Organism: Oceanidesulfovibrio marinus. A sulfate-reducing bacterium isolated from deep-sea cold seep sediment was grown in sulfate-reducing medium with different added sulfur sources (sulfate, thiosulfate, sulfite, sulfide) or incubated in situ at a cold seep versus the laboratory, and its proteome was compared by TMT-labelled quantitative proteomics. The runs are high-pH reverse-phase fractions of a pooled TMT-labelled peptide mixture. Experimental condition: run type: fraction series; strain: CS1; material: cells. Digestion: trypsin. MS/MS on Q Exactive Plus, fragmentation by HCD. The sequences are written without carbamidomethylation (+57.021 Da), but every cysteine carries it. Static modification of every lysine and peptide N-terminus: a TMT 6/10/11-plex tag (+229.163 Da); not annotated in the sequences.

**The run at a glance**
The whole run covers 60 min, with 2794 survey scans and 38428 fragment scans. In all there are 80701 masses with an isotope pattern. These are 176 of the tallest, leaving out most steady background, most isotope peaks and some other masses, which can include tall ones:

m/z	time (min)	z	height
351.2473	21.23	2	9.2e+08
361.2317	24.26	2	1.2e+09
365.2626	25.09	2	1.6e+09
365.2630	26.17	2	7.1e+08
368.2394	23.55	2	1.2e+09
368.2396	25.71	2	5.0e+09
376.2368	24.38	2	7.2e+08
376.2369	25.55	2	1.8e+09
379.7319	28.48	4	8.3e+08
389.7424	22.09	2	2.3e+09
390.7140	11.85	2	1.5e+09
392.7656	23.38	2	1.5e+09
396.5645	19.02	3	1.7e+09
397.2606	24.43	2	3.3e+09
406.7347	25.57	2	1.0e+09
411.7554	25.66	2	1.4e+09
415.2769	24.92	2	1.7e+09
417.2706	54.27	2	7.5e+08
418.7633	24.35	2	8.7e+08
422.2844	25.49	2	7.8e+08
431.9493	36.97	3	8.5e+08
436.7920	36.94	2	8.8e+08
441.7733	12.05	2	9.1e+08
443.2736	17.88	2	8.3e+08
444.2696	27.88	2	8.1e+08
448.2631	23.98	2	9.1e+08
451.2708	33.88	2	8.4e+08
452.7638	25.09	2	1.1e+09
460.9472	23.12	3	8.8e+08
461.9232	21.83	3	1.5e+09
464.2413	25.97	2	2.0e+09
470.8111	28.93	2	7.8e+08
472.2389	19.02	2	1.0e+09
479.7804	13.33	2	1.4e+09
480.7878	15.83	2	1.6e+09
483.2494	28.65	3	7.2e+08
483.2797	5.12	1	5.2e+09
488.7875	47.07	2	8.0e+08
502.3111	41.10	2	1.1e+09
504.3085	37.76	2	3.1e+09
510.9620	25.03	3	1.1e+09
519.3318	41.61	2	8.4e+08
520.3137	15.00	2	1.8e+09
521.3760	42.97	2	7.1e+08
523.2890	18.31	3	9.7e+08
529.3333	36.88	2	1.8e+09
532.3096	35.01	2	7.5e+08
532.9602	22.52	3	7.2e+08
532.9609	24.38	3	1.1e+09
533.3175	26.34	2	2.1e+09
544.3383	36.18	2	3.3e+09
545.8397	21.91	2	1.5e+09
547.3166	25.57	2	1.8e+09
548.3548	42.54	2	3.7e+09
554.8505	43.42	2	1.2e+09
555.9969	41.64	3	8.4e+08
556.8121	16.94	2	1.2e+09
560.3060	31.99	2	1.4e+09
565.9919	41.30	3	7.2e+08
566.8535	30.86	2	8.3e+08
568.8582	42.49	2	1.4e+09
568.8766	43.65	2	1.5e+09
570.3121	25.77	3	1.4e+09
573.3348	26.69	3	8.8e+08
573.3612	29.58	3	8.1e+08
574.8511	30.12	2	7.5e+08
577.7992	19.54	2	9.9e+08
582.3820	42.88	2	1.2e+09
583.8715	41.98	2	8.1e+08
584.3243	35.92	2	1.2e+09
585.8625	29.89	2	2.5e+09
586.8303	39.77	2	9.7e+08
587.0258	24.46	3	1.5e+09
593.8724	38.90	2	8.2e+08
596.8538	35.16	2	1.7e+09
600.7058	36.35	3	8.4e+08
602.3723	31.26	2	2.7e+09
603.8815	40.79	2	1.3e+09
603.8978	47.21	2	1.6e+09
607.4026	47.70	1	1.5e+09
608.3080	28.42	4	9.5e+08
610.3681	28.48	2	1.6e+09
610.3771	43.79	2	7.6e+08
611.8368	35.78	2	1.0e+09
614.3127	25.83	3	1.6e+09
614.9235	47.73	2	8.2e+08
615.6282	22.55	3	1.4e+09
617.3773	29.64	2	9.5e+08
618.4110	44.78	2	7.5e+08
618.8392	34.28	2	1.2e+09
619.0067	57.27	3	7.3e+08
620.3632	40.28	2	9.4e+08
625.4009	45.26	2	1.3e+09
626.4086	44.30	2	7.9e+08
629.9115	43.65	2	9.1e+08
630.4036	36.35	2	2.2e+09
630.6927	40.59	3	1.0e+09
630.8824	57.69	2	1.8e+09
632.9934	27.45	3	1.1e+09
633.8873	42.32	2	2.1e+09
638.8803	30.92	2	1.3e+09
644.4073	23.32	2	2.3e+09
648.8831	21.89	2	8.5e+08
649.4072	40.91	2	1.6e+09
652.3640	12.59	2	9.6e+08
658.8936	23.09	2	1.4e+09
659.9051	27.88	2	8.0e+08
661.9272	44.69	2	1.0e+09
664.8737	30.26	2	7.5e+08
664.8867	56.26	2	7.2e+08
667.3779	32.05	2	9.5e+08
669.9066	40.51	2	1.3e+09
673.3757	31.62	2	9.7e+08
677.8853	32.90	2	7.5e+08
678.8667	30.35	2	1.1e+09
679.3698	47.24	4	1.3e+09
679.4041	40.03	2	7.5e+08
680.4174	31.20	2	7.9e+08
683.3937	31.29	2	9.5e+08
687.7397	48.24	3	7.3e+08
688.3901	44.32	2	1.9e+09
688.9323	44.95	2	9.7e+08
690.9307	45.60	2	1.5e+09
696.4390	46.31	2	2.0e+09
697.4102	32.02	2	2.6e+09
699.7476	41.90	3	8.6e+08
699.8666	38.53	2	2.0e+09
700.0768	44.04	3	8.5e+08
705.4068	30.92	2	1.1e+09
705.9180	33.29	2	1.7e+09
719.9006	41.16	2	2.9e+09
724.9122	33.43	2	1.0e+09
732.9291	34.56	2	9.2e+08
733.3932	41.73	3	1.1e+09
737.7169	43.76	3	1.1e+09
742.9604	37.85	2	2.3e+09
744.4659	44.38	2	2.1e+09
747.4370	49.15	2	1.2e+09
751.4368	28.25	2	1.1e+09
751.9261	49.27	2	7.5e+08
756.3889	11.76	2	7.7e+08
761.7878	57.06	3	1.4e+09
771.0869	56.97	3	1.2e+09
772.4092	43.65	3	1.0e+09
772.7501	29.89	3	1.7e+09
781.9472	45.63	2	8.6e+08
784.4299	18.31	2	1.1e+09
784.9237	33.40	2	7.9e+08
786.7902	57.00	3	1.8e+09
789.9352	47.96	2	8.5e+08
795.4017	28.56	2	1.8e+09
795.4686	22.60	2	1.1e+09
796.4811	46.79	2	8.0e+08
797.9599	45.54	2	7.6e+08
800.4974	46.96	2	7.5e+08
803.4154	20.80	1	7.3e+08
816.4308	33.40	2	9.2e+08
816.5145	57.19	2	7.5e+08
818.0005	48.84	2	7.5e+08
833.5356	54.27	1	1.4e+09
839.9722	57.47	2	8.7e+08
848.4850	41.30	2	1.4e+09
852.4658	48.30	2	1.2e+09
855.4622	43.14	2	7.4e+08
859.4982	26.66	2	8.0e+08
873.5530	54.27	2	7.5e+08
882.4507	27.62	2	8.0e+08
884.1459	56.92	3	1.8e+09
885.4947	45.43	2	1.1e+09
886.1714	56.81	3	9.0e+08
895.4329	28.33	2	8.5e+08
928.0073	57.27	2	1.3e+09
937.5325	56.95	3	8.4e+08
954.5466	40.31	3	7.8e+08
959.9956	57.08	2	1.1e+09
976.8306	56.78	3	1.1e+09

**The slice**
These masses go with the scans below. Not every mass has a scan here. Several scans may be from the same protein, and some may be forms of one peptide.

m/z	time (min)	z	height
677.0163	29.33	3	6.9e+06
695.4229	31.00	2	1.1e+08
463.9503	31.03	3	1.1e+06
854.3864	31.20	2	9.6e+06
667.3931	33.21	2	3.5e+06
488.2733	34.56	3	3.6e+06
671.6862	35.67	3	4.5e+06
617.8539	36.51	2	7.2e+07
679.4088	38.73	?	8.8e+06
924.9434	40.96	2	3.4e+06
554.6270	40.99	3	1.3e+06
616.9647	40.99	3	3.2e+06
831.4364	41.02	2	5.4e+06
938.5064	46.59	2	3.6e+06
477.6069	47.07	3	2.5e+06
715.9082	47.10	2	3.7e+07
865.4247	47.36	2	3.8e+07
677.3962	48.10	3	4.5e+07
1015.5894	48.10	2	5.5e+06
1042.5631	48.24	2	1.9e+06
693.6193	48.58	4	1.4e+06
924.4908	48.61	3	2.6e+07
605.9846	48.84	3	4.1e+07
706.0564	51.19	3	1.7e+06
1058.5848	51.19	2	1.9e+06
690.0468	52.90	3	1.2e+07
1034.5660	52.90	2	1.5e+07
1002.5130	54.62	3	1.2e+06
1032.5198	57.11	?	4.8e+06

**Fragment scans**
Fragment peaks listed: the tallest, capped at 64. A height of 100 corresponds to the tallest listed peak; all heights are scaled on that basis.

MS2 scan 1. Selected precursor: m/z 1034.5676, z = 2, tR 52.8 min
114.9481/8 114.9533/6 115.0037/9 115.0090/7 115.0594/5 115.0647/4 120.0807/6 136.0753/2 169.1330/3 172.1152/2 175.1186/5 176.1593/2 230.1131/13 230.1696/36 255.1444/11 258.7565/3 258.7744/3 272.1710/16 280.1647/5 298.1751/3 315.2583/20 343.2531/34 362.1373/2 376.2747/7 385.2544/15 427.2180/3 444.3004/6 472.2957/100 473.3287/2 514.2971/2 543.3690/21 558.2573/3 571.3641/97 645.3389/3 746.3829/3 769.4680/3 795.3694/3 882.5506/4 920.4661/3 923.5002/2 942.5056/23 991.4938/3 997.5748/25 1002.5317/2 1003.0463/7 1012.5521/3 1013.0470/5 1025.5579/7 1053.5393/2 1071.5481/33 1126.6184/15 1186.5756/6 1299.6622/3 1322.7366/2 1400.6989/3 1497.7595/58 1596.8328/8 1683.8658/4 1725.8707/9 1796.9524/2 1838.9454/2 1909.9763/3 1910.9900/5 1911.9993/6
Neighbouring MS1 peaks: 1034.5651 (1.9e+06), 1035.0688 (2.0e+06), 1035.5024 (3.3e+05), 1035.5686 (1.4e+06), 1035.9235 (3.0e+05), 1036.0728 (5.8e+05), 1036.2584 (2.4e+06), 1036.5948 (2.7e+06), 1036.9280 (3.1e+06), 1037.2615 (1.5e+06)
Proposed peptide: IEVPTLDEPVTMEIPR
ID confidence: 0.99
Source protein: Chaperone protein DnaJ (dnaJ, A0ABX6NNV1)
Assigned peaks:
175.1186	y1
230.1696	tag ion
255.1444	y2-NH3
272.1710	y2
280.1647	internal VPT-H2O
298.1751	internal VPT
315.2583	a1
343.2531	b1
362.1373	internal TME
385.2544	y3
427.2180	internal EVPT
444.3004	a2
472.2957	b2
514.2971	y4
543.3690	a3
558.2573	internal PVTME
571.3641	b3
645.3389	y5
746.3829	y6
769.4680	b5
882.5506	b6
942.5056	y8
997.5748	b7
1025.5579	p-H2O^2+
1053.5393	y9-H2O
1071.5481	y9
1126.6184	b8
1186.5756	y10
1299.6622	y11
1322.7366	b10
1400.6989	y12
1497.7595	y13
1596.8328	y14
1683.8658	b13
1725.8707	y15
1796.9524	b14

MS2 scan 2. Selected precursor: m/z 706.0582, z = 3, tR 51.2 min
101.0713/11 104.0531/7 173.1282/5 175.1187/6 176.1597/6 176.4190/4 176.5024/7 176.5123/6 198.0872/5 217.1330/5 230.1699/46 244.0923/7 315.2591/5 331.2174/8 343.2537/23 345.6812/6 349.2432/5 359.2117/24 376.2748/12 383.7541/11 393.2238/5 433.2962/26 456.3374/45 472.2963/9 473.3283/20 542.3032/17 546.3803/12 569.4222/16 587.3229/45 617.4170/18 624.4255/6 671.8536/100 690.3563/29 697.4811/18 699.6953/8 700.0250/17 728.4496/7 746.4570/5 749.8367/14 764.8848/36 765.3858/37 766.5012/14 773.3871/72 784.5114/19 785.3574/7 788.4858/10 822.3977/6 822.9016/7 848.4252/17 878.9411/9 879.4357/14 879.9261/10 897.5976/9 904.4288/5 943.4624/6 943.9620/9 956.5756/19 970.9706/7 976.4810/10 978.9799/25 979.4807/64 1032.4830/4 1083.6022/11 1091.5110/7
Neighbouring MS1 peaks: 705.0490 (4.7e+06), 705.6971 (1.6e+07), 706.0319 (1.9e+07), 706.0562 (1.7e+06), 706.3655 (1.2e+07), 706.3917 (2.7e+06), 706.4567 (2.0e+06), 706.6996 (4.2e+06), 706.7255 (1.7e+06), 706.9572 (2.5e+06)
Proposed peptide: LILQSLQDGAGTPAEAFR
ID confidence: 0.99
Source protein: DUF1835 domain-containing protein (DQK91_04515, A0A6P1ZK08)
Assigned peaks:
101.0713	Q immonium
175.1187	y1
230.1699	tag ion
244.0923	internal DGA
315.2591	a1
343.2537	b1
345.6812	y6^2+
393.2238	y3
456.3374	b2
569.4222	b3
690.3563	y6
697.4811	b4
766.5012	b5-H2O
773.3871	y7-H2O
784.5114	b5
822.3977	y16-NH3^2+
822.9016	y16-NH3^2+ isotope
848.4252	y8
878.9411	y17-NH3^2+
879.4357	y17-NH3^2+ isotope
897.5976	b6
976.4810	y10
1091.5110	y11

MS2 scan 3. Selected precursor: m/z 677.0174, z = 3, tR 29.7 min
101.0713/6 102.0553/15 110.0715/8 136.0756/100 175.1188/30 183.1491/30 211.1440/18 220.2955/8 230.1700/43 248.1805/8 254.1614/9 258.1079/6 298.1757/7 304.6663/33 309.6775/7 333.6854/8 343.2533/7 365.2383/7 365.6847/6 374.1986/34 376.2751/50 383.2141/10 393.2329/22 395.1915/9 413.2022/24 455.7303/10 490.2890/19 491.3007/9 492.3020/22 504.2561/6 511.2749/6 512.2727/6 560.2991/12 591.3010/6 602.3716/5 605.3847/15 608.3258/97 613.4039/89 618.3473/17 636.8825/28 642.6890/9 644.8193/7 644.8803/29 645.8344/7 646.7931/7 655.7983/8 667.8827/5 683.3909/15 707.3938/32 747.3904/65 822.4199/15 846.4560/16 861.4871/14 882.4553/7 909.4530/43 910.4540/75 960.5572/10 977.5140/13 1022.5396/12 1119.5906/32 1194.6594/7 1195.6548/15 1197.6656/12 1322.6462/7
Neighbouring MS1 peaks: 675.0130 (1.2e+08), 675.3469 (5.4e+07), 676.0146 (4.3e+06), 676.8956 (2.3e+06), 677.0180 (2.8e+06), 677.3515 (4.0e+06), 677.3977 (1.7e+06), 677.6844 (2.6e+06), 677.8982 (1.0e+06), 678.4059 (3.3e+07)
Proposed peptide: IM[+15.9949]QEYPLSDVPQAHR
ID confidence: 0.99
Source protein: Quinone oxidoreductase (E8L03_10245, A0ABX6NHS4)
Assigned peaks:
101.0713	Q immonium
102.0553	E immonium
110.0715	H immonium
136.0756	Y immonium
175.1188	y1
183.1491	internal PL-CO
211.1440	internal PL
230.1700	tag ion
258.1079	internal QE
298.1757	internal PLS
304.6663	y5^2+
343.2533	b1
383.2141	y3
413.2022	internal PLSD
490.2890	b2
511.2749	y4
512.2727	internal PLSDV
560.2991	y10^2+
591.3010	y5-NH3
608.3258	y5
618.3473	b3
683.3909	b4-CH4SO
707.3938	y6
747.3904	b4
822.4199	y7
846.4560	b5-CH4SO
882.4553	a5
909.4530	y8
910.4540	b5
1022.5396	y9
1119.5906	y10
1322.6462	b9

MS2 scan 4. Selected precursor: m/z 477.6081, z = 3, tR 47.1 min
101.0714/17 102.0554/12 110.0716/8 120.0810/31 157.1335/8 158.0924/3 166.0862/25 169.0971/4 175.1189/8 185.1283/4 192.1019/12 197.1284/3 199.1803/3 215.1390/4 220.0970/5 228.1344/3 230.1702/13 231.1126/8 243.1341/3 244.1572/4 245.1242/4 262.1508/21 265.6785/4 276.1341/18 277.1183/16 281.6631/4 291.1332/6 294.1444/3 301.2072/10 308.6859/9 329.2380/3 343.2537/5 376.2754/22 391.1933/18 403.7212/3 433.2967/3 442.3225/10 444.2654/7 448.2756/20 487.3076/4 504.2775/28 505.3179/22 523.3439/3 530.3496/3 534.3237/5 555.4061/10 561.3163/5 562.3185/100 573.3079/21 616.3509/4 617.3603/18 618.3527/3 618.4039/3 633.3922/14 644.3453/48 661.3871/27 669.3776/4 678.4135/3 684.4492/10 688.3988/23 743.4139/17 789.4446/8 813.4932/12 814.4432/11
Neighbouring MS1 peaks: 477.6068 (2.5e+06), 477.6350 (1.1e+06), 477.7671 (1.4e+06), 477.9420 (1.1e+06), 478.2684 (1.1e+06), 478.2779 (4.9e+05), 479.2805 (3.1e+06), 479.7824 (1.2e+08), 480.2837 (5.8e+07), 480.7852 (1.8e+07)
Proposed peptide: VDEAVALLESR
ID confidence: 0.99
Source protein: Cell division protein ZapA (zapA, A0A6P1ZLE6)
Assigned peaks:
102.0554	E immonium
158.0924	y1-NH3
175.1189	y1
230.1702	tag ion
245.1242	y2-NH3
262.1508	y2
329.2380	b1
391.1933	y3
444.2654	b2
504.2775	y4
573.3079	b3
616.3509	a4
617.3603	y5
644.3453	b4
688.3988	y6
743.4139	b5
814.4432	b6

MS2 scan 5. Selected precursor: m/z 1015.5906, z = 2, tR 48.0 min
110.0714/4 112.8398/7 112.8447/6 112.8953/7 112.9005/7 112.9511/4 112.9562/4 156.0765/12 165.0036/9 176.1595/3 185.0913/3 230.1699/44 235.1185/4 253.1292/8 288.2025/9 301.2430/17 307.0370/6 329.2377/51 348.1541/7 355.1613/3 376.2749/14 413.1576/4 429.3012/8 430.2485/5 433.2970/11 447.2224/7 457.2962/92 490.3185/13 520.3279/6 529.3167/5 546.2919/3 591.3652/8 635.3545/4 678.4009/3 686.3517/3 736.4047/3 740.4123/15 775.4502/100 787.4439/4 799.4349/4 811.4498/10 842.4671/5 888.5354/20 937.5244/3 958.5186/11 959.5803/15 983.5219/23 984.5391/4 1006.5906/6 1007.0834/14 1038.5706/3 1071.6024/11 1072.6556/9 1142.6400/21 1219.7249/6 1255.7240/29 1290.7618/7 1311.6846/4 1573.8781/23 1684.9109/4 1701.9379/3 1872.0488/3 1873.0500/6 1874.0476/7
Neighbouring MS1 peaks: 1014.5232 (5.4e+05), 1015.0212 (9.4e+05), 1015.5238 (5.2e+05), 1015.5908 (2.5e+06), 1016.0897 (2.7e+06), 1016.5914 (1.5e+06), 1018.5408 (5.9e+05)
Proposed peptide: VQPGEAFLALPSTGGK
ID confidence: 0.99
Source protein: UDP-N-acetylmuramoyl-L-alanyl-D-glutamate--2,6-diaminopimelate ligase (murE, A0ABX6NE43)
Assigned peaks:
185.0913	internal PS
230.1699	tag ion
301.2430	a1
329.2377	b1
348.1541	internal EAF
355.1613	internal PGEA
376.2749	y1
429.3012	a2
433.2970	y2
457.2962	b2
490.3185	y3
591.3652	y4
678.4009	y5
740.4123	b5
775.4502	y6
787.4439	y14^2+
811.4498	b6
842.4671	y15-H2O^2+
888.5354	y7
958.5186	b7
959.5803	y8
1006.5906	p-H2O^2+
1007.0834	p-NH3^2+
1071.6024	b8
1072.6556	y9
1142.6400	b9
1219.7249	y10
1255.7240	b10
1290.7618	y11
1573.8781	y14
1684.9109	y15-NH3
1701.9379	y15

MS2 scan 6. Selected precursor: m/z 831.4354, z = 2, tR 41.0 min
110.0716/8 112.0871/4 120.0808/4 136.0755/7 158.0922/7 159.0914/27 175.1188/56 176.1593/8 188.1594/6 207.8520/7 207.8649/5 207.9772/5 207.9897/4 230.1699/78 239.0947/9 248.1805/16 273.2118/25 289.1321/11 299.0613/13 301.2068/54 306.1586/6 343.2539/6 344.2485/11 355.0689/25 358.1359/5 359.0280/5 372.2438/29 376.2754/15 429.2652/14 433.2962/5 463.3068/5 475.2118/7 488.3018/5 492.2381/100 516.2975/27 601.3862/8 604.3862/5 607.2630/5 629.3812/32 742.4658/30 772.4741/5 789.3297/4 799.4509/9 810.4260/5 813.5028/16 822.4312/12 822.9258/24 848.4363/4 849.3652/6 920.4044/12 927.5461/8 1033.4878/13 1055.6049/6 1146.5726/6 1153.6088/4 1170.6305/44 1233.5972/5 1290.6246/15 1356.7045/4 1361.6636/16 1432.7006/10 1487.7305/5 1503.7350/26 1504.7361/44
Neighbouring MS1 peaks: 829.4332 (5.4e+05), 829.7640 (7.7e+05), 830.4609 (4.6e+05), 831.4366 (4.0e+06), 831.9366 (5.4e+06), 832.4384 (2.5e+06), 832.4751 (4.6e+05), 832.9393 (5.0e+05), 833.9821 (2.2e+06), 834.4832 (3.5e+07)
Proposed peptide: AAGSILANQDWMR
ID confidence: 0.99
Source protein: Anaerobic glycerol-3-phosphate dehydrogenase subunit B (E8L03_18760, A0ABX6NN02)
Assigned peaks:
112.0871	R-NH3 immonium
158.0922	y1-NH3
159.0914	W immonium
175.1188	y1
230.1699	tag ion
273.2118	a1
289.1321	y2-NH3
301.2068	b1
306.1586	y2
344.2485	a2
358.1359	internal NQD
372.2438	b2
429.2652	b3
475.2118	y3-NH3
488.3018	a4
492.2381	y3
516.2975	b4
601.3862	a5
607.2630	y4
629.3812	b5
742.4658	b6
813.5028	b7
822.4312	p-H2O^2+
822.9258	p-NH3^2+
849.3652	y6
920.4044	y7
927.5461	b8
1033.4878	y8
1055.6049	b9
1146.5726	y9
1153.6088	b10-NH3
1170.6305	b10
1233.5972	y10
1290.6246	y11
1356.7045	b11
1361.6636	y12

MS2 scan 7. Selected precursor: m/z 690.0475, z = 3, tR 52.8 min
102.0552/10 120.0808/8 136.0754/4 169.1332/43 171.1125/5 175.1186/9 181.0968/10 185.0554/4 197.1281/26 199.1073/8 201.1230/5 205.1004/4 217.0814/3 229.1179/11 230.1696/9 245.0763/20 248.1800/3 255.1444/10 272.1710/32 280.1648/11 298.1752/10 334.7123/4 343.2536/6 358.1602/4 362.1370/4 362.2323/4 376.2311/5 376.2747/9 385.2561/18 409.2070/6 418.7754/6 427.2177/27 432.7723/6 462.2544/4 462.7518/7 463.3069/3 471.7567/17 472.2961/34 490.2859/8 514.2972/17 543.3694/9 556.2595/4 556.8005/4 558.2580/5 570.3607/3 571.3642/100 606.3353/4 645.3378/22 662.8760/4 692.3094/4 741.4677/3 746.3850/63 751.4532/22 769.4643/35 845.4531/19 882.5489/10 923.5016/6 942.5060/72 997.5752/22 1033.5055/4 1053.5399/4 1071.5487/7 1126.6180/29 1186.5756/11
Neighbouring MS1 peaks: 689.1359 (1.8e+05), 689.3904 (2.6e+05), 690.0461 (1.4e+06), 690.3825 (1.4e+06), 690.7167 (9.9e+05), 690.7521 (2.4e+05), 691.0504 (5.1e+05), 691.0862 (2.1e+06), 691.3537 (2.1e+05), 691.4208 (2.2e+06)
The same neutral mass as scan 1, at another charge and at about the same time. Recurring here: that scan's y2, y3, y4, y5, y6, y8, y9 and y10.
Proposed peptide: IEVPTLDEPVTMEIPR
ID confidence: 0.99
Source protein: Chaperone protein DnaJ (dnaJ, A0ABX6NNV1)
Assigned peaks:
102.0552	E immonium
169.1332	internal VP-CO
171.1125	internal PT-CO
175.1186	y1
181.0968	internal PT-H2O
197.1281	internal VP
199.1073	internal PT
201.1230	internal VT
217.0814	internal DE-CO
229.1179	internal EV
230.1696	tag ion
245.0763	internal DE
255.1444	y2-NH3
272.1710	y2
280.1648	internal VPT-H2O
298.1752	internal VPT
343.2536	b1
358.1602	internal LDE
362.1370	internal TME
385.2561	y3
427.2177	internal EVPT
462.7518	y8-H2O^2+
471.7567	y8^2+
472.2961	b2
514.2972	y4
543.3694	a3
556.2595	internal PTLDE
558.2580	internal PVTME
571.3642	b3
645.3378	y5
741.4677	a5
746.3850	y6
751.4532	b5-H2O
769.4643	b5
845.4531	y7
882.5489	b6
942.5060	y8
997.5752	b7
1053.5399	y9-H2O
1071.5487	y9
1126.6180	b8
1186.5756	y10

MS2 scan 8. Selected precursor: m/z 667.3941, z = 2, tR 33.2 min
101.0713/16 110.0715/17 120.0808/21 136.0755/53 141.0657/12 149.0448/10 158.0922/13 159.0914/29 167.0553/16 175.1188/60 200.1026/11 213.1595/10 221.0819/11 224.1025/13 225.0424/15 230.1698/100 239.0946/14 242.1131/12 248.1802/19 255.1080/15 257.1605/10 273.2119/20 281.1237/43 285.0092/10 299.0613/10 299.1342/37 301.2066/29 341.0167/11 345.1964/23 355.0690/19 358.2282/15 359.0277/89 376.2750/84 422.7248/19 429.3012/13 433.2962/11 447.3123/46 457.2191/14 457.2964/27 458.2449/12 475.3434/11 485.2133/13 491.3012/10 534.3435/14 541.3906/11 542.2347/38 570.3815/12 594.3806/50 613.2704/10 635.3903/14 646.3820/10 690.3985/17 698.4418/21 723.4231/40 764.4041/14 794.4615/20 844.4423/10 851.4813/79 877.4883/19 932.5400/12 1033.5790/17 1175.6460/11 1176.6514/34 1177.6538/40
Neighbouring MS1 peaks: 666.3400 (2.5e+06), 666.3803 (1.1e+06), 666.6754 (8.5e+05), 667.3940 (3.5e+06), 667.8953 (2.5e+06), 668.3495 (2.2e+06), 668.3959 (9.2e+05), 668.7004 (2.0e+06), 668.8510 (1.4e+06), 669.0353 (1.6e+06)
Proposed peptide: AGVLGAYAQVR
ID confidence: 0.99
Source protein: Quinone oxidoreductase (E8L03_10245, A0ABX6NHS4)
Assigned peaks:
101.0713	Q immonium
136.0755	Y immonium
158.0922	y1-NH3
175.1188	y1
230.1698	tag ion
257.1605	y2-NH3
273.2119	a1
301.2066	b1
358.2282	b2
429.3012	a3
457.2964	b3
570.3815	b4
698.4418	b6
764.4041	y7
877.4883	y8
932.5400	b8
1033.5790	y10

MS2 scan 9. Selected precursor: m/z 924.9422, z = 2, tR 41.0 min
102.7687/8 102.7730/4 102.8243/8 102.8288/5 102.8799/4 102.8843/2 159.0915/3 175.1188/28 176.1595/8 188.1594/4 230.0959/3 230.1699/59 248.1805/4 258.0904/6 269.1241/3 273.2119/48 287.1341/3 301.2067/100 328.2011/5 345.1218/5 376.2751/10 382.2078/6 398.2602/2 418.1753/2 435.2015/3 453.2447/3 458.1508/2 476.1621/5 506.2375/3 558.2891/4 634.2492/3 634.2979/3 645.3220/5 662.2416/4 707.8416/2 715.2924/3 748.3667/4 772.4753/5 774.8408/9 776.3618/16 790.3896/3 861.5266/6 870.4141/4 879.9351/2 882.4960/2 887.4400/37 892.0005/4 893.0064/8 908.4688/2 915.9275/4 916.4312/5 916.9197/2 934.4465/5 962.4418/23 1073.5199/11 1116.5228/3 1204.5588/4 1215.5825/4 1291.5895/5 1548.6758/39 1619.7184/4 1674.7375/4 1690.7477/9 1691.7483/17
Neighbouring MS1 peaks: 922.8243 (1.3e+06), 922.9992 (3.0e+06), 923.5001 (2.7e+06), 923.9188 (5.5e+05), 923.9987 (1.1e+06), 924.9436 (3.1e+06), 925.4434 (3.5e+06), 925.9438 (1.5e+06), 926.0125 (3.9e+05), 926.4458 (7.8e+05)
Proposed peptide: APCSMWPGVQAMER
ID confidence: 0.99
Source protein: Anaerobic glycerol-3-phosphate dehydrogenase subunit B (E8L03_18760, A0ABX6NN02)
Assigned peaks:
159.0915	W immonium
175.1188	y1
230.0959	internal PC-CO
230.1699	tag ion
258.0904	internal PC
273.2119	a1
287.1341	y2-NH3
301.2067	b1
345.1218	internal PCS
382.2078	internal PGVQ
398.2602	b2
418.1753	y3-NH3
435.2015	y3
453.2447	internal PGVQA
476.1621	internal PCSM
506.2375	y4
558.2891	b3
634.2979	y5
645.3220	b4
662.2416	internal PCSMW
748.3667	a5
774.8408	y13^2+
776.3618	b5
790.3896	y7
870.4141	y8-NH3
887.4400	y8
915.9275	p-H2O^2+
916.4312	p-NH3^2+
934.4465	a6
962.4418	b6
1073.5199	y9
1116.5228	b8
1204.5588	y10
1215.5825	b9
1291.5895	y11
1548.6758	y13

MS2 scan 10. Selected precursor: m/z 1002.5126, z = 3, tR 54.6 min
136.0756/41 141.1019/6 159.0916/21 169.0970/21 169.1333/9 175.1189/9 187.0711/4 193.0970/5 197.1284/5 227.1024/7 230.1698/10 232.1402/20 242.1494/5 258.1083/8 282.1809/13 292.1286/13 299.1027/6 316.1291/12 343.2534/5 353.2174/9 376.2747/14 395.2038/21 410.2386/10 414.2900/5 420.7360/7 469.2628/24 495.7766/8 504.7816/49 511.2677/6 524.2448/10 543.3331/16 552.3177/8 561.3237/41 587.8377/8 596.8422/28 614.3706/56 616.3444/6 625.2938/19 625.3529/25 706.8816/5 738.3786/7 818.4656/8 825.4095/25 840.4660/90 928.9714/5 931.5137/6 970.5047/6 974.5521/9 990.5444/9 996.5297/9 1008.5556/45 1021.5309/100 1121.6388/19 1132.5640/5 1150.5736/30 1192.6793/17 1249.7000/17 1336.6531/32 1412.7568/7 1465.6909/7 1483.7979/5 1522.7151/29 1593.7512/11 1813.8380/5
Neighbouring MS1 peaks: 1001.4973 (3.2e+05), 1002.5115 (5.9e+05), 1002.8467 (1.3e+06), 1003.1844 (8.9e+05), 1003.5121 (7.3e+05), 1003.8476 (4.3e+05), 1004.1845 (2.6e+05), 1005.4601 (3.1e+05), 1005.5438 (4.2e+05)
Proposed peptide: LAEAPEPALAGYAGEWEPVSLTEYGR
ID confidence: 0.99
Source protein: DUF1835 domain-containing protein (DQK91_04515, A0A6P1ZK08)
Assigned peaks:
136.0756	Y immonium
141.1019	internal AP-CO
159.0916	W immonium
169.0970	internal AP
169.1333	internal PV-CO
175.1189	y1
187.0711	internal GE
197.1284	internal PV
227.1024	internal PE
230.1698	tag ion
232.1402	y2
242.1494	internal LAG
258.1083	internal AGE
282.1809	internal PAL
292.1286	internal AGY
316.1291	internal EW
343.2534	b1
353.2174	internal PALA
395.2038	y3
410.2386	internal PALAG
414.2900	b2
511.2677	y9^2+
524.2448	y4
543.3331	b3
614.3706	b4
625.2938	y5
738.3786	y6
825.4095	y7
840.4660	b6
990.5444	b8-H2O
1008.5556	b8
1021.5309	y9
1121.6388	b9
1132.5640	y10-H2O
1150.5736	y10
1192.6793	b10
1249.7000	b11
1336.6531	y11
1412.7568	b12
1465.6909	y12
1483.7979	b13
1522.7151	y13
1593.7512	y14
1813.8380	y16

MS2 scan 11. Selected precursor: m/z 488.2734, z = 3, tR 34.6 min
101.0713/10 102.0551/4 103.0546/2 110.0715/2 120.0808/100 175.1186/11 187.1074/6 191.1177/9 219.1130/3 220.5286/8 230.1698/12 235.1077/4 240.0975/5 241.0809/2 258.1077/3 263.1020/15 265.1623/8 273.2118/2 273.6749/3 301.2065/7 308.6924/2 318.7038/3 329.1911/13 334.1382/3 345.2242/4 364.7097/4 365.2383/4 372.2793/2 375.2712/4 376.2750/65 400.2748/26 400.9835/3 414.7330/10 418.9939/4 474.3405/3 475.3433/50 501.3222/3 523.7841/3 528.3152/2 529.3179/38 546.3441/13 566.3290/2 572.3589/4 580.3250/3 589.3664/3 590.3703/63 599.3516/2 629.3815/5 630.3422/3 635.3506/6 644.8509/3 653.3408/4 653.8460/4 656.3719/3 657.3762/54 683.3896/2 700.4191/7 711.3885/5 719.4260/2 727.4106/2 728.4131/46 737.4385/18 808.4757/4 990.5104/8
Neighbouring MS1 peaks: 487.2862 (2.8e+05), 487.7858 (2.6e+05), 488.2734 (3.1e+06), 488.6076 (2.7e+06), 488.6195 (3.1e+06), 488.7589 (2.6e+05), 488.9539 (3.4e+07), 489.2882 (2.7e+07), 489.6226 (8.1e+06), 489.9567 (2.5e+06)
Proposed peptide: MVRPDAFLER
ID confidence: 0.95
Source protein: DUF1835 domain-containing protein (DQK91_04515, A0A6P1ZK08)
Assigned peaks:
102.0551	E immonium
120.0808	F immonium
175.1186	y1
230.1698	tag ion
308.6924	b3^2+
414.7330	b5^2+
523.7841	b7^2+
580.3250	b8^2+
599.3516	b3-NH3
635.3506	y5
644.8509	b9^2+
Looks chimeric with: AVEQAFDVK [z=3] - y1 376.2750, b2 400.2748, y2 475.3433, b3 529.3179, y3 590.3703, b4 657.3762, b5 728.4131, y4 737.4385, y5 808.4757, b7 990.5104

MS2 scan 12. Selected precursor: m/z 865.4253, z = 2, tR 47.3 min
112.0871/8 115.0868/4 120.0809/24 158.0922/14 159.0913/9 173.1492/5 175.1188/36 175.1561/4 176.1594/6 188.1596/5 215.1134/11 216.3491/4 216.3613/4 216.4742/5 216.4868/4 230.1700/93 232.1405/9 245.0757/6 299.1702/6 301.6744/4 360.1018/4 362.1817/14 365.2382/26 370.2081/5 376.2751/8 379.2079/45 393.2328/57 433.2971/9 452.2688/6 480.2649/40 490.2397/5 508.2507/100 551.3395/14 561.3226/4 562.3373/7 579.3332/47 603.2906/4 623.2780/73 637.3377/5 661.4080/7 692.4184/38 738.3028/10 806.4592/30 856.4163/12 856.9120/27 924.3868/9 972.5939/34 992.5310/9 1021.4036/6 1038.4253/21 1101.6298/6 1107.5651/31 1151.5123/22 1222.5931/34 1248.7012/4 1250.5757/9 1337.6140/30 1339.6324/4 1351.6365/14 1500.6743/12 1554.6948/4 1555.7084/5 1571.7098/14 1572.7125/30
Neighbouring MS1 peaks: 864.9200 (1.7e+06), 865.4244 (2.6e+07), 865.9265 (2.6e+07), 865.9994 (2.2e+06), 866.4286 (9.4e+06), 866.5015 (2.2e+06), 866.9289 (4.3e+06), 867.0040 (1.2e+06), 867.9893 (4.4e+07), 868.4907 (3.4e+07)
Proposed peptide: YSVLNWDDEFGR
ID confidence: 0.99
Source protein: UDP-N-acetylmuramoyl-L-alanyl-D-glutamate--2,6-diaminopimelate ligase (murE, A0ABX6NE43)
Assigned peaks:
112.0871	R-NH3 immonium
120.0809	F immonium
158.0922	y1-NH3
159.0913	W immonium
175.1188	y1
215.1134	y2-NH3
230.1700	tag ion
232.1405	y2
245.0757	internal DE
360.1018	internal DDE
362.1817	y3-NH3
365.2382	a1
379.2079	y3
393.2328	b1
452.2688	a2
480.2649	b2
490.2397	y4-H2O
508.2507	y4
551.3395	a3
561.3226	b3-H2O
579.3332	b3
623.2780	y5
692.4184	b4
738.3028	y6
806.4592	b5
856.4163	p-H2O^2+
856.9120	p-NH3^2+
924.3868	y7
992.5310	b6
1021.4036	y8-NH3
1038.4253	y8
1107.5651	b7
1151.5123	y9
1222.5931	b8
1250.5757	y10
1337.6140	y11
1351.6365	b9

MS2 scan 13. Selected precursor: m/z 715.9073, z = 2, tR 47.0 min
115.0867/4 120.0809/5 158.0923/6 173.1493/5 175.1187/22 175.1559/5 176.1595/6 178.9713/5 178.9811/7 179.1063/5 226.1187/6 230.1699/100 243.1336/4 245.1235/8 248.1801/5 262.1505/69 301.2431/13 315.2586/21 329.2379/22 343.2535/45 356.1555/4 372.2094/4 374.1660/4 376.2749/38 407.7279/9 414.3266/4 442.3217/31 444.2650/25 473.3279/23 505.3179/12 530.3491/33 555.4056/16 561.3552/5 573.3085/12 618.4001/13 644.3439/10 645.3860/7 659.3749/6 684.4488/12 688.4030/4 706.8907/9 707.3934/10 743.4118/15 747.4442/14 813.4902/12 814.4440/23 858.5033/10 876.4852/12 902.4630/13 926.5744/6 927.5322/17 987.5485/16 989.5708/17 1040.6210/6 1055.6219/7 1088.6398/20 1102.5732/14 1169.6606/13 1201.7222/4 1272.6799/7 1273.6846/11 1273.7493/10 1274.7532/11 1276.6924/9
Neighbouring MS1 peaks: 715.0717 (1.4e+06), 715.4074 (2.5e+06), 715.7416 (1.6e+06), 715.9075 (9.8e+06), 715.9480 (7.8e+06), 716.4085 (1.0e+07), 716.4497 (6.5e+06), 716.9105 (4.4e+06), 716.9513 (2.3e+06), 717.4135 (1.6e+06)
The same neutral mass as scan 4, at another charge and at about the same time. Recurring here: scan 4's b2, b3, b4, b5, b6, y1, y2 and y6.
Proposed peptide: VDEAVALLESR
ID confidence: 0.99
Source protein: Cell division protein ZapA (zapA, A0A6P1ZLE6)
Assigned peaks:
158.0923	y1-NH3
175.1187	y1
230.1699	tag ion
245.1235	y2-NH3
262.1505	y2
301.2431	a1
329.2379	b1
374.1660	y3-NH3
444.2650	b2
573.3085	b3
644.3439	b4
688.4030	y6
707.3934	p-NH3^2+
743.4118	b5
814.4440	b6
858.5033	y8
927.5322	b7
987.5485	y9
1040.6210	b8
1102.5732	y10
1169.6606	b9
Looks chimeric with: IVLEELEK [z=2] - y1 376.2749, b2 442.3217, y2 505.3179, b3 555.4056, y3 618.4001, b4 684.4488, y4 747.4442, b5 813.4902, y5 876.4852, b6 926.5744, y6 989.5708, b7 1055.6219, y7 1088.6398

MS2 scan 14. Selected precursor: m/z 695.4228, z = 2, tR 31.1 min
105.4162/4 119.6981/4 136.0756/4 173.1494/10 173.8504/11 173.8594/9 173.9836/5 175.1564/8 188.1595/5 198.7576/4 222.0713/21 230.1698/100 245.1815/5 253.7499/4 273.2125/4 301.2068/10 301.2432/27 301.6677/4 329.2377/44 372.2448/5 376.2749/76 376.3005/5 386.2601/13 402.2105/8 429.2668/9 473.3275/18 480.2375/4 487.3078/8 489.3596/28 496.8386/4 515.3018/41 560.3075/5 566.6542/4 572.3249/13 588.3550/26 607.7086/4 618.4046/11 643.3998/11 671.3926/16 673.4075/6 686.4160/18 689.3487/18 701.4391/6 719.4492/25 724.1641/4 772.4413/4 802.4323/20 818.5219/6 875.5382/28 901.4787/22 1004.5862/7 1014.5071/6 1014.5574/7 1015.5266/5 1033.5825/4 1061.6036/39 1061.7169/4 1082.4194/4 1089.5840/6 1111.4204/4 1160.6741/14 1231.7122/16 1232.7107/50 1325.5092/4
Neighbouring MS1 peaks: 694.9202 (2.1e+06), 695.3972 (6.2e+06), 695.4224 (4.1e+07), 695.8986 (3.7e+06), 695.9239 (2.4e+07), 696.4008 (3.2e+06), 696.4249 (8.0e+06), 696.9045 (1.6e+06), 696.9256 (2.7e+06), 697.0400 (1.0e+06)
Proposed peptide: VGEGVTELK
ID confidence: 0.99
Source protein: Quinone oxidoreductase (E8L03_10245, A0ABX6NHS4)
Assigned peaks:
230.1698	tag ion
301.2432	a1
329.2377	b1
376.2749	y1
386.2601	b2
429.2668	y6-H2O^2+
487.3078	a3
489.3596	y2
515.3018	b3
572.3249	b4
618.4046	y3
643.3998	a5
671.3926	b5
686.4160	p-H2O^2+
701.4391	y4-H2O
719.4492	y4
772.4413	b6
818.5219	y5
875.5382	y6
901.4787	b7
1004.5862	y7
1014.5574	b8
1061.6036	y8
Looks chimeric with: AAGMELPDK [z=2] - b2 372.2448, b4 560.3075, y3 588.3550, b5 689.3487, b6 802.4323, b8 1014.5071, y8 1089.5840

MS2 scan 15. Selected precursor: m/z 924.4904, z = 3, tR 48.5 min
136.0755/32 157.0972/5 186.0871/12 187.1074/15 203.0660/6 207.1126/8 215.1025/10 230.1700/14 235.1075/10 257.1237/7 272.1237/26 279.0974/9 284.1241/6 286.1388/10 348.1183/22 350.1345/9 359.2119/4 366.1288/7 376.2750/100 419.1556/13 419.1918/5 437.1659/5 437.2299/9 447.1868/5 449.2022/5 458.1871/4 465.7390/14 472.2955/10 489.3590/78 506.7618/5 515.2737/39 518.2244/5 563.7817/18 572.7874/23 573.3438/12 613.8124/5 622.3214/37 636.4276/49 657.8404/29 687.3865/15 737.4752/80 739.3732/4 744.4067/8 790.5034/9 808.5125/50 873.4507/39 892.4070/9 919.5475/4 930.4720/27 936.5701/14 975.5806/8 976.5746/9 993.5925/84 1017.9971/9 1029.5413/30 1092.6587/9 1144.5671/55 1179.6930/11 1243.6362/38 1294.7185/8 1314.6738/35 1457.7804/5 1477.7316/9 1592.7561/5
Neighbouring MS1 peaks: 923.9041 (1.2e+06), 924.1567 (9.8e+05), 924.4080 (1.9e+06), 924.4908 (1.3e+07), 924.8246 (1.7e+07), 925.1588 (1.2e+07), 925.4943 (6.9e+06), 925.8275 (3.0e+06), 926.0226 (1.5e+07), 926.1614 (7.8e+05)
Proposed peptide: ELTNGEGVDVAYDSVGQATFLK
ID confidence: 0.99
Source protein: Quinone oxidoreductase (E8L03_10245, A0ABX6NHS4)
Assigned peaks:
136.0755	Y immonium
157.0972	internal GV
186.0871	internal GQ
187.1074	internal SV
203.0660	internal DS
207.1126	internal AY-CO
215.1025	internal VD
230.1700	tag ion
235.1075	internal AY
257.1237	internal GQA
272.1237	internal GVD
279.0974	internal YD
286.1388	internal EGV
348.1183	internal YDS-H2O
350.1345	internal AYD
359.2119	b1
366.1288	internal YDS
376.2750	y1
437.1659	internal AYDS
449.2022	internal DVAY
472.2955	b2
489.3590	y2
573.3438	b3
636.4276	y3
687.3865	b4
737.4752	y4
744.4067	b5
790.5034	y5-H2O
808.5125	y5
873.4507	b6
919.5475	y6-NH3
930.4720	b7
936.5701	y6
975.5806	y7-H2O
993.5925	y7
1029.5413	b8
1092.6587	y8
1144.5671	b9
1179.6930	y9
1243.6362	b10
1294.7185	y10
1314.6738	b11
1457.7804	y11
1477.7316	b12
1592.7561	b13

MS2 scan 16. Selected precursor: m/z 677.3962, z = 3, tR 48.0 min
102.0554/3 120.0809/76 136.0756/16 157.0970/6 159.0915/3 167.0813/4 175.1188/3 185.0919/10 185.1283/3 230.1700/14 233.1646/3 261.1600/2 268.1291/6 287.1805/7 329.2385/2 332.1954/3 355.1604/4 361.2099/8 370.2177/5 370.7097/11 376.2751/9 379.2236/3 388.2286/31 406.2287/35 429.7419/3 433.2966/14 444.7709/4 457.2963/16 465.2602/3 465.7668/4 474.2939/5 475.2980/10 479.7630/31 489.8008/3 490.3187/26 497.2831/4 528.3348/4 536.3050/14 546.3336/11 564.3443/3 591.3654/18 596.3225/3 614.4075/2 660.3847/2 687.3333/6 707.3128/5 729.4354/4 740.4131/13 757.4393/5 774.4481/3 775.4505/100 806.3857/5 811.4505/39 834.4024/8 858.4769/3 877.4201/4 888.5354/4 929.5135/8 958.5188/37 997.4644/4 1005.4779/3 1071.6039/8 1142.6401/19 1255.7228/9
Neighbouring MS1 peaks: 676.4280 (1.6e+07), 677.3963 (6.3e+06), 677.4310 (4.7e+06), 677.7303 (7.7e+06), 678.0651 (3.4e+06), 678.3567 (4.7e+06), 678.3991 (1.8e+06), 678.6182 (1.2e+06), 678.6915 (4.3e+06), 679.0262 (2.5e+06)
The same neutral mass as scan 5, in a different charge state and at about the same time. Recurring here: that scan's b9, b10, y1, y2, y3, y4, y6 and y7.
Proposed peptide: VQPGEAFLALPSTGGK
ID confidence: 0.99
Source protein: UDP-N-acetylmuramoyl-L-alanyl-D-glutamate--2,6-diaminopimelate ligase (murE, A0ABX6NE43)
Assigned peaks:
102.0554	E immonium
120.0809	F immonium
157.0970	internal PS-CO
167.0813	internal PS-H2O
185.0919	internal PS
185.1283	internal LA
230.1700	tag ion
233.1646	internal FL-CO
261.1600	internal FL
287.1805	y4-H2O^2+
329.2385	b1
332.1954	internal AFL
355.1604	internal PGEA
376.2751	y1
379.2236	y6-H2O^2+
388.2286	y6^2+
433.2966	y2
444.7709	y7^2+
457.2963	b2
490.3187	y3
591.3654	y4
660.3847	y5-H2O
740.4131	b5
757.4393	y6-H2O
775.4505	y6
811.4505	b6
888.5354	y7
958.5188	b7
1071.6039	b8
1142.6401	b9
1255.7228	b10
Looks chimeric with: SLLADEAVQAVTEACAR [z=3] - y1 175.1188, b4 614.4075, y6 707.3128, b5 729.4354, y7 806.3857, b6 858.4769, y8 877.4201, b7 929.5135, y9 1005.4779

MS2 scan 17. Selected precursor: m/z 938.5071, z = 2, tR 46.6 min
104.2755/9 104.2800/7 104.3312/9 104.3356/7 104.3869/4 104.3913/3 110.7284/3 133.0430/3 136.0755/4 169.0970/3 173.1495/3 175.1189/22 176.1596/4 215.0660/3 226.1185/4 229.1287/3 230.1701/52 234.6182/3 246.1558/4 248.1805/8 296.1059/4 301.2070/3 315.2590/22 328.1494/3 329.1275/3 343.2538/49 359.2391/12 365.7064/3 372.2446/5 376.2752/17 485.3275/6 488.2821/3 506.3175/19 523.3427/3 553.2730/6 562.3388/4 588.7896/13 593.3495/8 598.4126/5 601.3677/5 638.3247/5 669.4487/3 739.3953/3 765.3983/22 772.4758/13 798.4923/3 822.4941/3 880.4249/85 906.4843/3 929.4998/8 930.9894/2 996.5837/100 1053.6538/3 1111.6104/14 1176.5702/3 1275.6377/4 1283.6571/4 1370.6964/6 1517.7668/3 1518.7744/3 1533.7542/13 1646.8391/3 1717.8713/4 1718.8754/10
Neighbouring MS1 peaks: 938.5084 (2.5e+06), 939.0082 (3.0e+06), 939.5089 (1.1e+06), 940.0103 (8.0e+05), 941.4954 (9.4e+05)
Proposed peptide: IYSGDDPQAVLELAR
ID confidence: 0.99
Source protein: DUF1835 domain-containing protein (DQK91_04515, A0A6P1ZK08)
Assigned peaks:
136.0755	Y immonium
175.1189	y1
226.1185	internal PQ
229.1287	y2-NH3
230.1701	tag ion
246.1558	y2
315.2590	a1
343.2538	b1
359.2391	y3
488.2821	y4
506.3175	b2
593.3495	b3
601.3677	y5
765.3983	b5
880.4249	b6
929.4998	p-H2O^2+
996.5837	y9
1111.6104	y10
1176.5702	b9
1275.6377	b10
1283.6571	y12
1370.6964	y13
1517.7668	b12
1518.7744	b12 isotope
1533.7542	y14

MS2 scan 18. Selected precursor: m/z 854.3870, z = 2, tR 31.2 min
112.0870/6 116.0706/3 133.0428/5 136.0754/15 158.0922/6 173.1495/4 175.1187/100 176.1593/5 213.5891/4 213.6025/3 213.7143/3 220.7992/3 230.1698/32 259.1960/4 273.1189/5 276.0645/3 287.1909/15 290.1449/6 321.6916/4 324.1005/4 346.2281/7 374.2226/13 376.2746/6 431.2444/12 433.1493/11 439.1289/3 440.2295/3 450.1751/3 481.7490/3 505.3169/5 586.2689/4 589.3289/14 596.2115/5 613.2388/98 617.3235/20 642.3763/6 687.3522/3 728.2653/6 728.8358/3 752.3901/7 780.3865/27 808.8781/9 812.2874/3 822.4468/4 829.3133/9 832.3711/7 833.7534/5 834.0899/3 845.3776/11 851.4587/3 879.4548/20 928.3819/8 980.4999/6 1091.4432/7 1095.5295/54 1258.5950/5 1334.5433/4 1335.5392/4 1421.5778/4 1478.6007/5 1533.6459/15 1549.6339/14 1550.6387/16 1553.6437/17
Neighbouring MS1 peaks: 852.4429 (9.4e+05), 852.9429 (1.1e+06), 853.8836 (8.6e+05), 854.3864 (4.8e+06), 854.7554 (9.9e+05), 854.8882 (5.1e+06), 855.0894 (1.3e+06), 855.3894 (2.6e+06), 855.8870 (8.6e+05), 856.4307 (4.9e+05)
Proposed peptide: GSGWYVTDYCDR
ID confidence: 0.99
Source protein: Zinc ribbon domain-containing protein (DQK91_03260, A0A6P1ZN72)
Assigned peaks:
112.0870	R-NH3 immonium
133.0428	C(cam) immonium
136.0754	Y immonium
158.0922	y1-NH3
175.1187	y1
230.1698	tag ion
259.1960	a1
273.1189	y2-NH3
276.0645	internal CD
287.1909	b1
290.1449	y2
324.1005	internal YC
346.2281	a2
374.2226	b2
431.2444	b3
433.1493	y3-NH3
439.1289	internal DYC
450.1751	y3
589.3289	a4
596.2115	y4-NH3
613.2388	y4
617.3235	b4
728.2653	y5
752.3901	a5
780.3865	b5
812.2874	y6-NH3
829.3133	y6
845.3776	p-H2O^2+
851.4587	a6
879.4548	b6
928.3819	y7
980.4999	b7
1091.4432	y8
1095.5295	b8
1258.5950	b9
1334.5433	y10
1335.5392	y10 isotope
1421.5778	y11
1533.6459	b11

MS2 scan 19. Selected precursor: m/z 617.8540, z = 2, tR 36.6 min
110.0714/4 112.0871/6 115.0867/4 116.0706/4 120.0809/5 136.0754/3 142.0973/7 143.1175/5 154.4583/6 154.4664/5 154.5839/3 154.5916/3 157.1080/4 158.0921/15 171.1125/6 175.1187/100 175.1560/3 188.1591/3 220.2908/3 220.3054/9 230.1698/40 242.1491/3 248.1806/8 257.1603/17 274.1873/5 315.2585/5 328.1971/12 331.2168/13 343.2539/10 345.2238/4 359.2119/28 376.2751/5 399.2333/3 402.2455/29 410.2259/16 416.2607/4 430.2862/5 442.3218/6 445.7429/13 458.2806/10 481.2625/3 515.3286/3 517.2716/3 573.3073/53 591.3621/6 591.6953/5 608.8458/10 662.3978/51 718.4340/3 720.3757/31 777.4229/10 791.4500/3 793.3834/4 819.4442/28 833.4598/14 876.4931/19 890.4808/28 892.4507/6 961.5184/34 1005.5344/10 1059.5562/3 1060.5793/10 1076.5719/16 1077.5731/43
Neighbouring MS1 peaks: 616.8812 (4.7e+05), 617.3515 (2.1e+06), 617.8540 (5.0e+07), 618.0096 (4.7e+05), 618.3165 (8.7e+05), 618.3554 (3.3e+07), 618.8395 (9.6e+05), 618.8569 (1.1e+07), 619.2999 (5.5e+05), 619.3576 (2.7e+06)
Proposed peptide: EVDFVAAVR
ID confidence: 0.99
Source protein: Quinone oxidoreductase (E8L03_10245, A0ABX6NHS4)
Assigned peaks:
112.0871	R-NH3 immonium
120.0809	F immonium
143.1175	internal VA-CO
157.1080	y1-H2O
158.0921	y1-NH3
171.1125	internal VA
175.1187	y1
230.1698	tag ion
242.1491	internal VAA
257.1603	y2-NH3
274.1873	y2
328.1971	y3-NH3
331.2168	a1
345.2238	y3
359.2119	b1
399.2333	y4-NH3
416.2607	y4
430.2862	a2
458.2806	b2
515.3286	y5
573.3073	b3
608.8458	p-H2O^2+
662.3978	y6
720.3757	b4
777.4229	y7
791.4500	a5
819.4442	b5
876.4931	y8
890.4808	b6
961.5184	b7
1060.5793	b8

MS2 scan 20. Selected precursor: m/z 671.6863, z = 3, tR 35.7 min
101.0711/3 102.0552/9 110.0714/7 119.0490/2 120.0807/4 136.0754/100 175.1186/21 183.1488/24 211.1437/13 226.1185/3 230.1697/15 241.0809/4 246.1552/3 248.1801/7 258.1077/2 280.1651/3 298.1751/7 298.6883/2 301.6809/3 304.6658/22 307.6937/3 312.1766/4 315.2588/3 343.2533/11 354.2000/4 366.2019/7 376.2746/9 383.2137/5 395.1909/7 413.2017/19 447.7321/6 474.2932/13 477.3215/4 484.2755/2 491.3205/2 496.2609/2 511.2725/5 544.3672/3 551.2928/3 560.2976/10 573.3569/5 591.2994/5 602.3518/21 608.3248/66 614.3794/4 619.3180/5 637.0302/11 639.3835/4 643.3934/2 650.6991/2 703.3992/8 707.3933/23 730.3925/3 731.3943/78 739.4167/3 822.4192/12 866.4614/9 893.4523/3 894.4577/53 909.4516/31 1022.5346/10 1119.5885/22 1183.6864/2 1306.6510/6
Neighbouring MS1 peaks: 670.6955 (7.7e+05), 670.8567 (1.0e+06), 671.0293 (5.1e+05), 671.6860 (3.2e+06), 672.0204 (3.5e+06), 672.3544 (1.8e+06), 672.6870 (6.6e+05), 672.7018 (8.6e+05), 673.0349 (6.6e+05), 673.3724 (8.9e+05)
Against scan 3, this peptide measures about 15.99 Da lighter. Recurring here: that scan's y5, y5^2+, y6, y7, y8, y9, y10 and y10^2+. Shifted by that mass: scan 3's b2 to 474.2932, b3 to 602.3518, b4 to 731.3943, b5 to 894.4577, b9 to 1306.6510.
Proposed peptide: IMQEYPLSDVPQAHR
ID confidence: 0.99
Source protein: Quinone oxidoreductase (E8L03_10245, A0ABX6NHS4)
Assigned peaks:
101.0711	Q immonium
102.0552	E immonium
110.0714	H immonium
136.0754	Y immonium
175.1186	y1
183.1488	internal PL-CO
211.1437	internal PL
226.1185	internal PQ
230.1697	tag ion
258.1077	internal QE
280.1651	internal PLS-H2O
298.1751	internal PLS
304.6658	y5^2+
312.1766	y2
315.2588	a1
343.2533	b1
354.2000	y6^2+
383.2137	y3
413.2017	internal PLSD
474.2932	b2
511.2725	y4
551.2928	y10-H2O^2+
560.2976	y10^2+
591.2994	y5-NH3
602.3518	b3
608.3248	y5
703.3992	a4
707.3933	y6
731.3943	b4
822.4192	y7
866.4614	a5
894.4577	b5
909.4516	y8
1022.5346	y9
1119.5885	y10
1306.6510	b9

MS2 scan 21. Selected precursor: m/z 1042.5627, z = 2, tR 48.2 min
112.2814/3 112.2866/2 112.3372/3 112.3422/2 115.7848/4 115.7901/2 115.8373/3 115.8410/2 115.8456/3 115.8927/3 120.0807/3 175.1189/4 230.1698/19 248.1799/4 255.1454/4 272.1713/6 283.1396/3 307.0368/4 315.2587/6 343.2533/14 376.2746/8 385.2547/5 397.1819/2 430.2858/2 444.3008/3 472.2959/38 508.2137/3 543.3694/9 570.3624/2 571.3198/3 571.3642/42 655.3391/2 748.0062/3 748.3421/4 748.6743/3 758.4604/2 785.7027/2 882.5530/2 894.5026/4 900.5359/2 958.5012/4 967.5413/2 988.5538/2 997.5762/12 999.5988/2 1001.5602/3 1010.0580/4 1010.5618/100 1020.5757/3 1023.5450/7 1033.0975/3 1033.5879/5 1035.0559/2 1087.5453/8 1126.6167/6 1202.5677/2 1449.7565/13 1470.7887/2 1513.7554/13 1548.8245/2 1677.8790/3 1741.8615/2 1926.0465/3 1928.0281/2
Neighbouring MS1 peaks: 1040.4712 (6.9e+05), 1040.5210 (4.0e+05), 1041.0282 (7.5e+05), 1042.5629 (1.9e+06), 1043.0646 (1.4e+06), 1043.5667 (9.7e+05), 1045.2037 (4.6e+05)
Compared with scan 7, the neutral mass is about 15.99 Da heavier. Shared peaks include scan 7's b2, b3, b6, b7, b8, y1, y2 and y3. Moved by the same mass: scan 7's y8 to 958.5012, y9 to 1087.5453, y10 to 1202.5677.
Proposed peptide: IEVPTLDEPVTM[+15.9949]EIPR
ID confidence: 0.99
Source protein: Chaperone protein DnaJ (dnaJ, A0ABX6NNV1)
Assigned peaks:
175.1189	y1
230.1698	tag ion
255.1454	y2-NH3
272.1713	y2
315.2587	a1
343.2533	b1
385.2547	y3
444.3008	a2
472.2959	b2
543.3694	a3
571.3642	b3
882.5530	b6
894.5026	y8-CH4SO
958.5012	y8
997.5762	b7
1010.5618	p-CH4SO^2+
1023.5450	y9-CH4SO
1087.5453	y9
1126.6167	b8
1202.5677	y10
1449.7565	y13-CH4SO
1513.7554	y13
1548.8245	y14-CH4SO
1741.8615	y15

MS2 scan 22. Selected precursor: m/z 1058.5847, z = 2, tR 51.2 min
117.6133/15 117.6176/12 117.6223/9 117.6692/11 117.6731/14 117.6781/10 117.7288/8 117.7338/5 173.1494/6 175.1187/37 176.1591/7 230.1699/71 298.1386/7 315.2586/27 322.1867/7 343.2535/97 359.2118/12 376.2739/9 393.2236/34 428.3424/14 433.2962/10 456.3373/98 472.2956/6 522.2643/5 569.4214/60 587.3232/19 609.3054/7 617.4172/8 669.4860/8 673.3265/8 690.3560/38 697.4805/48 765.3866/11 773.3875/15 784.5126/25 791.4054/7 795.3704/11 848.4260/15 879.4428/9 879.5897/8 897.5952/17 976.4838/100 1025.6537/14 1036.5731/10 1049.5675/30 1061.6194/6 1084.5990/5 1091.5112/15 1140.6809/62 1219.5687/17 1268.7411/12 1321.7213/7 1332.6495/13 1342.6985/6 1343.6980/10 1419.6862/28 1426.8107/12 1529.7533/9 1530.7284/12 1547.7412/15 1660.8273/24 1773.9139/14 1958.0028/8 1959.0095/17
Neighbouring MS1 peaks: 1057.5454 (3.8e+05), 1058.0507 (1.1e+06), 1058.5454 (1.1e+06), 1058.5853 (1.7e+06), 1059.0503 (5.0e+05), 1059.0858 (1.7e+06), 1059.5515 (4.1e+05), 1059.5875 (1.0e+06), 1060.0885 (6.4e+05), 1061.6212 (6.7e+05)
The same neutral mass as scan 2, at another charge and at about the same time. Shared peaks include that scan's b5, b6, y1, y3, y6, y8, y10 and y11.
Proposed peptide: LILQSLQDGAGTPAEAFR
ID confidence: 0.99
Source protein: DUF1835 domain-containing protein (DQK91_04515, A0A6P1ZK08)
Assigned peaks:
175.1187	y1
230.1699	tag ion
298.1386	internal PAE
315.2586	a1
322.1867	y2
343.2535	b1
393.2236	y3
428.3424	a2
456.3373	b2
522.2643	y4
569.4214	b3
669.4860	a4
673.3265	y6-NH3
690.3560	y6
697.4805	b4
773.3875	y7-H2O
784.5126	b5
791.4054	y7
848.4260	y8
879.5897	b6-H2O
897.5952	b6
976.4838	y10
1025.6537	b7
1049.5675	p-H2O^2+
1091.5112	y11
1140.6809	b8
1219.5687	y12
1268.7411	b10
1332.6495	y13
1419.6862	y14
1426.8107	b12
1530.7284	y15-NH3
1547.7412	y15
1660.8273	y16
1773.9139	y17

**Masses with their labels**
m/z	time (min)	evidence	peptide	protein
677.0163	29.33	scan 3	IM[+15.9949]QEYPLSDVPQAHR	Quinone oxidoreductase (A0ABX6NHS4)
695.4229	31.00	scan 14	VGEGVTELK	Quinone oxidoreductase (A0ABX6NHS4)
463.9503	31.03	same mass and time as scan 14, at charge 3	VGEGVTELK	Quinone oxidoreductase (A0ABX6NHS4)
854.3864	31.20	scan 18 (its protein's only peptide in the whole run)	GSGWYVTDYCDR	Zinc ribbon domain-containing protein (A0A6P1ZN72) (rests on one peptide)
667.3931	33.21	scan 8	AGVLGAYAQVR	Quinone oxidoreductase (A0ABX6NHS4)
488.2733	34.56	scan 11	MVRPDAFLER	DUF1835 domain-containing protein (A0A6P1ZK08)
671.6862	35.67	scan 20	IMQEYPLSDVPQAHR	Quinone oxidoreductase (A0ABX6NHS4)
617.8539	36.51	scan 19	EVDFVAAVR	Quinone oxidoreductase (A0ABX6NHS4)
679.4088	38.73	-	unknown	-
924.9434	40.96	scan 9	APCSMWPGVQAMER	Anaerobic glycerol-3-phosphate dehydrogenase subunit B (A0ABX6NN02)
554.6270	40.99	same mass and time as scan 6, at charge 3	AAGSILANQDWMR	Anaerobic glycerol-3-phosphate dehydrogenase subunit B (A0ABX6NN02)
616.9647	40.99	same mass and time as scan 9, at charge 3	APCSMWPGVQAMER	Anaerobic glycerol-3-phosphate dehydrogenase subunit B (A0ABX6NN02)
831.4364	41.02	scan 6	AAGSILANQDWMR	Anaerobic glycerol-3-phosphate dehydrogenase subunit B (A0ABX6NN02)
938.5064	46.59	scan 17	IYSGDDPQAVLELAR	DUF1835 domain-containing protein (A0A6P1ZK08)
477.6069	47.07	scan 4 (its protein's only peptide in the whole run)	VDEAVALLESR	zapA (rests on one peptide)
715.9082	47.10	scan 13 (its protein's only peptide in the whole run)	VDEAVALLESR	zapA (rests on one peptide)
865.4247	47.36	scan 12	YSVLNWDDEFGR	murE
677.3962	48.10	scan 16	VQPGEAFLALPSTGGK	murE
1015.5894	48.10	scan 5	VQPGEAFLALPSTGGK	murE
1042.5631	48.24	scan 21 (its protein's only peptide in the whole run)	IEVPTLDEPVTM[+15.9949]EIPR	dnaJ (rests on one peptide)
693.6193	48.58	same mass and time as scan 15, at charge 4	ELTNGEGVDVAYDSVGQATFLK	Quinone oxidoreductase (A0ABX6NHS4)
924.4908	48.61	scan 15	ELTNGEGVDVAYDSVGQATFLK	Quinone oxidoreductase (A0ABX6NHS4)
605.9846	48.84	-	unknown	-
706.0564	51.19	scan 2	LILQSLQDGAGTPAEAFR	DUF1835 domain-containing protein (A0A6P1ZK08)
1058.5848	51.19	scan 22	LILQSLQDGAGTPAEAFR	DUF1835 domain-containing protein (A0A6P1ZK08)
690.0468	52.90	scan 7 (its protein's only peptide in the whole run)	IEVPTLDEPVTMEIPR	dnaJ (rests on one peptide)
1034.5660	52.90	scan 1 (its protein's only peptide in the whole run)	IEVPTLDEPVTMEIPR	dnaJ (rests on one peptide)
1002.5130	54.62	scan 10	LAEAPEPALAGYAGEWEPVSLTEYGR	DUF1835 domain-containing protein (A0A6P1ZK08)
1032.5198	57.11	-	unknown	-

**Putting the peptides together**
- Scans 2, 10, 11, 17 and 22: 4 peptides of DUF1835 domain-containing protein (DQK91_04515, A0A6P1ZK08). These scans cover residues 127-136, 174-188, 221-238 and 262-287 of its 327 residues.
- Scans 3, 8, 14, 15, 19 and 20: 5 peptides of Quinone oxidoreductase (E8L03_10245, A0ABX6NHS4). These scans cover residues 72-80, 88-98, 193-223 and 295-309 of its 324 residues.
- Scans 5, 12 and 16: 2 peptides of UDP-N-acetylmuramoyl-L-alanyl-D-glutamate--2,6-diaminopimelate ligase (murE, A0ABX6NE43). These scans cover residues 26-41 and 231-242 of its 497 residues.
- Scans 6 and 9: 2 peptides of Anaerobic glycerol-3-phosphate dehydrogenase subunit B (E8L03_18760, A0ABX6NN02). These scans cover residues 130-143 and 409-421 of its 445 residues.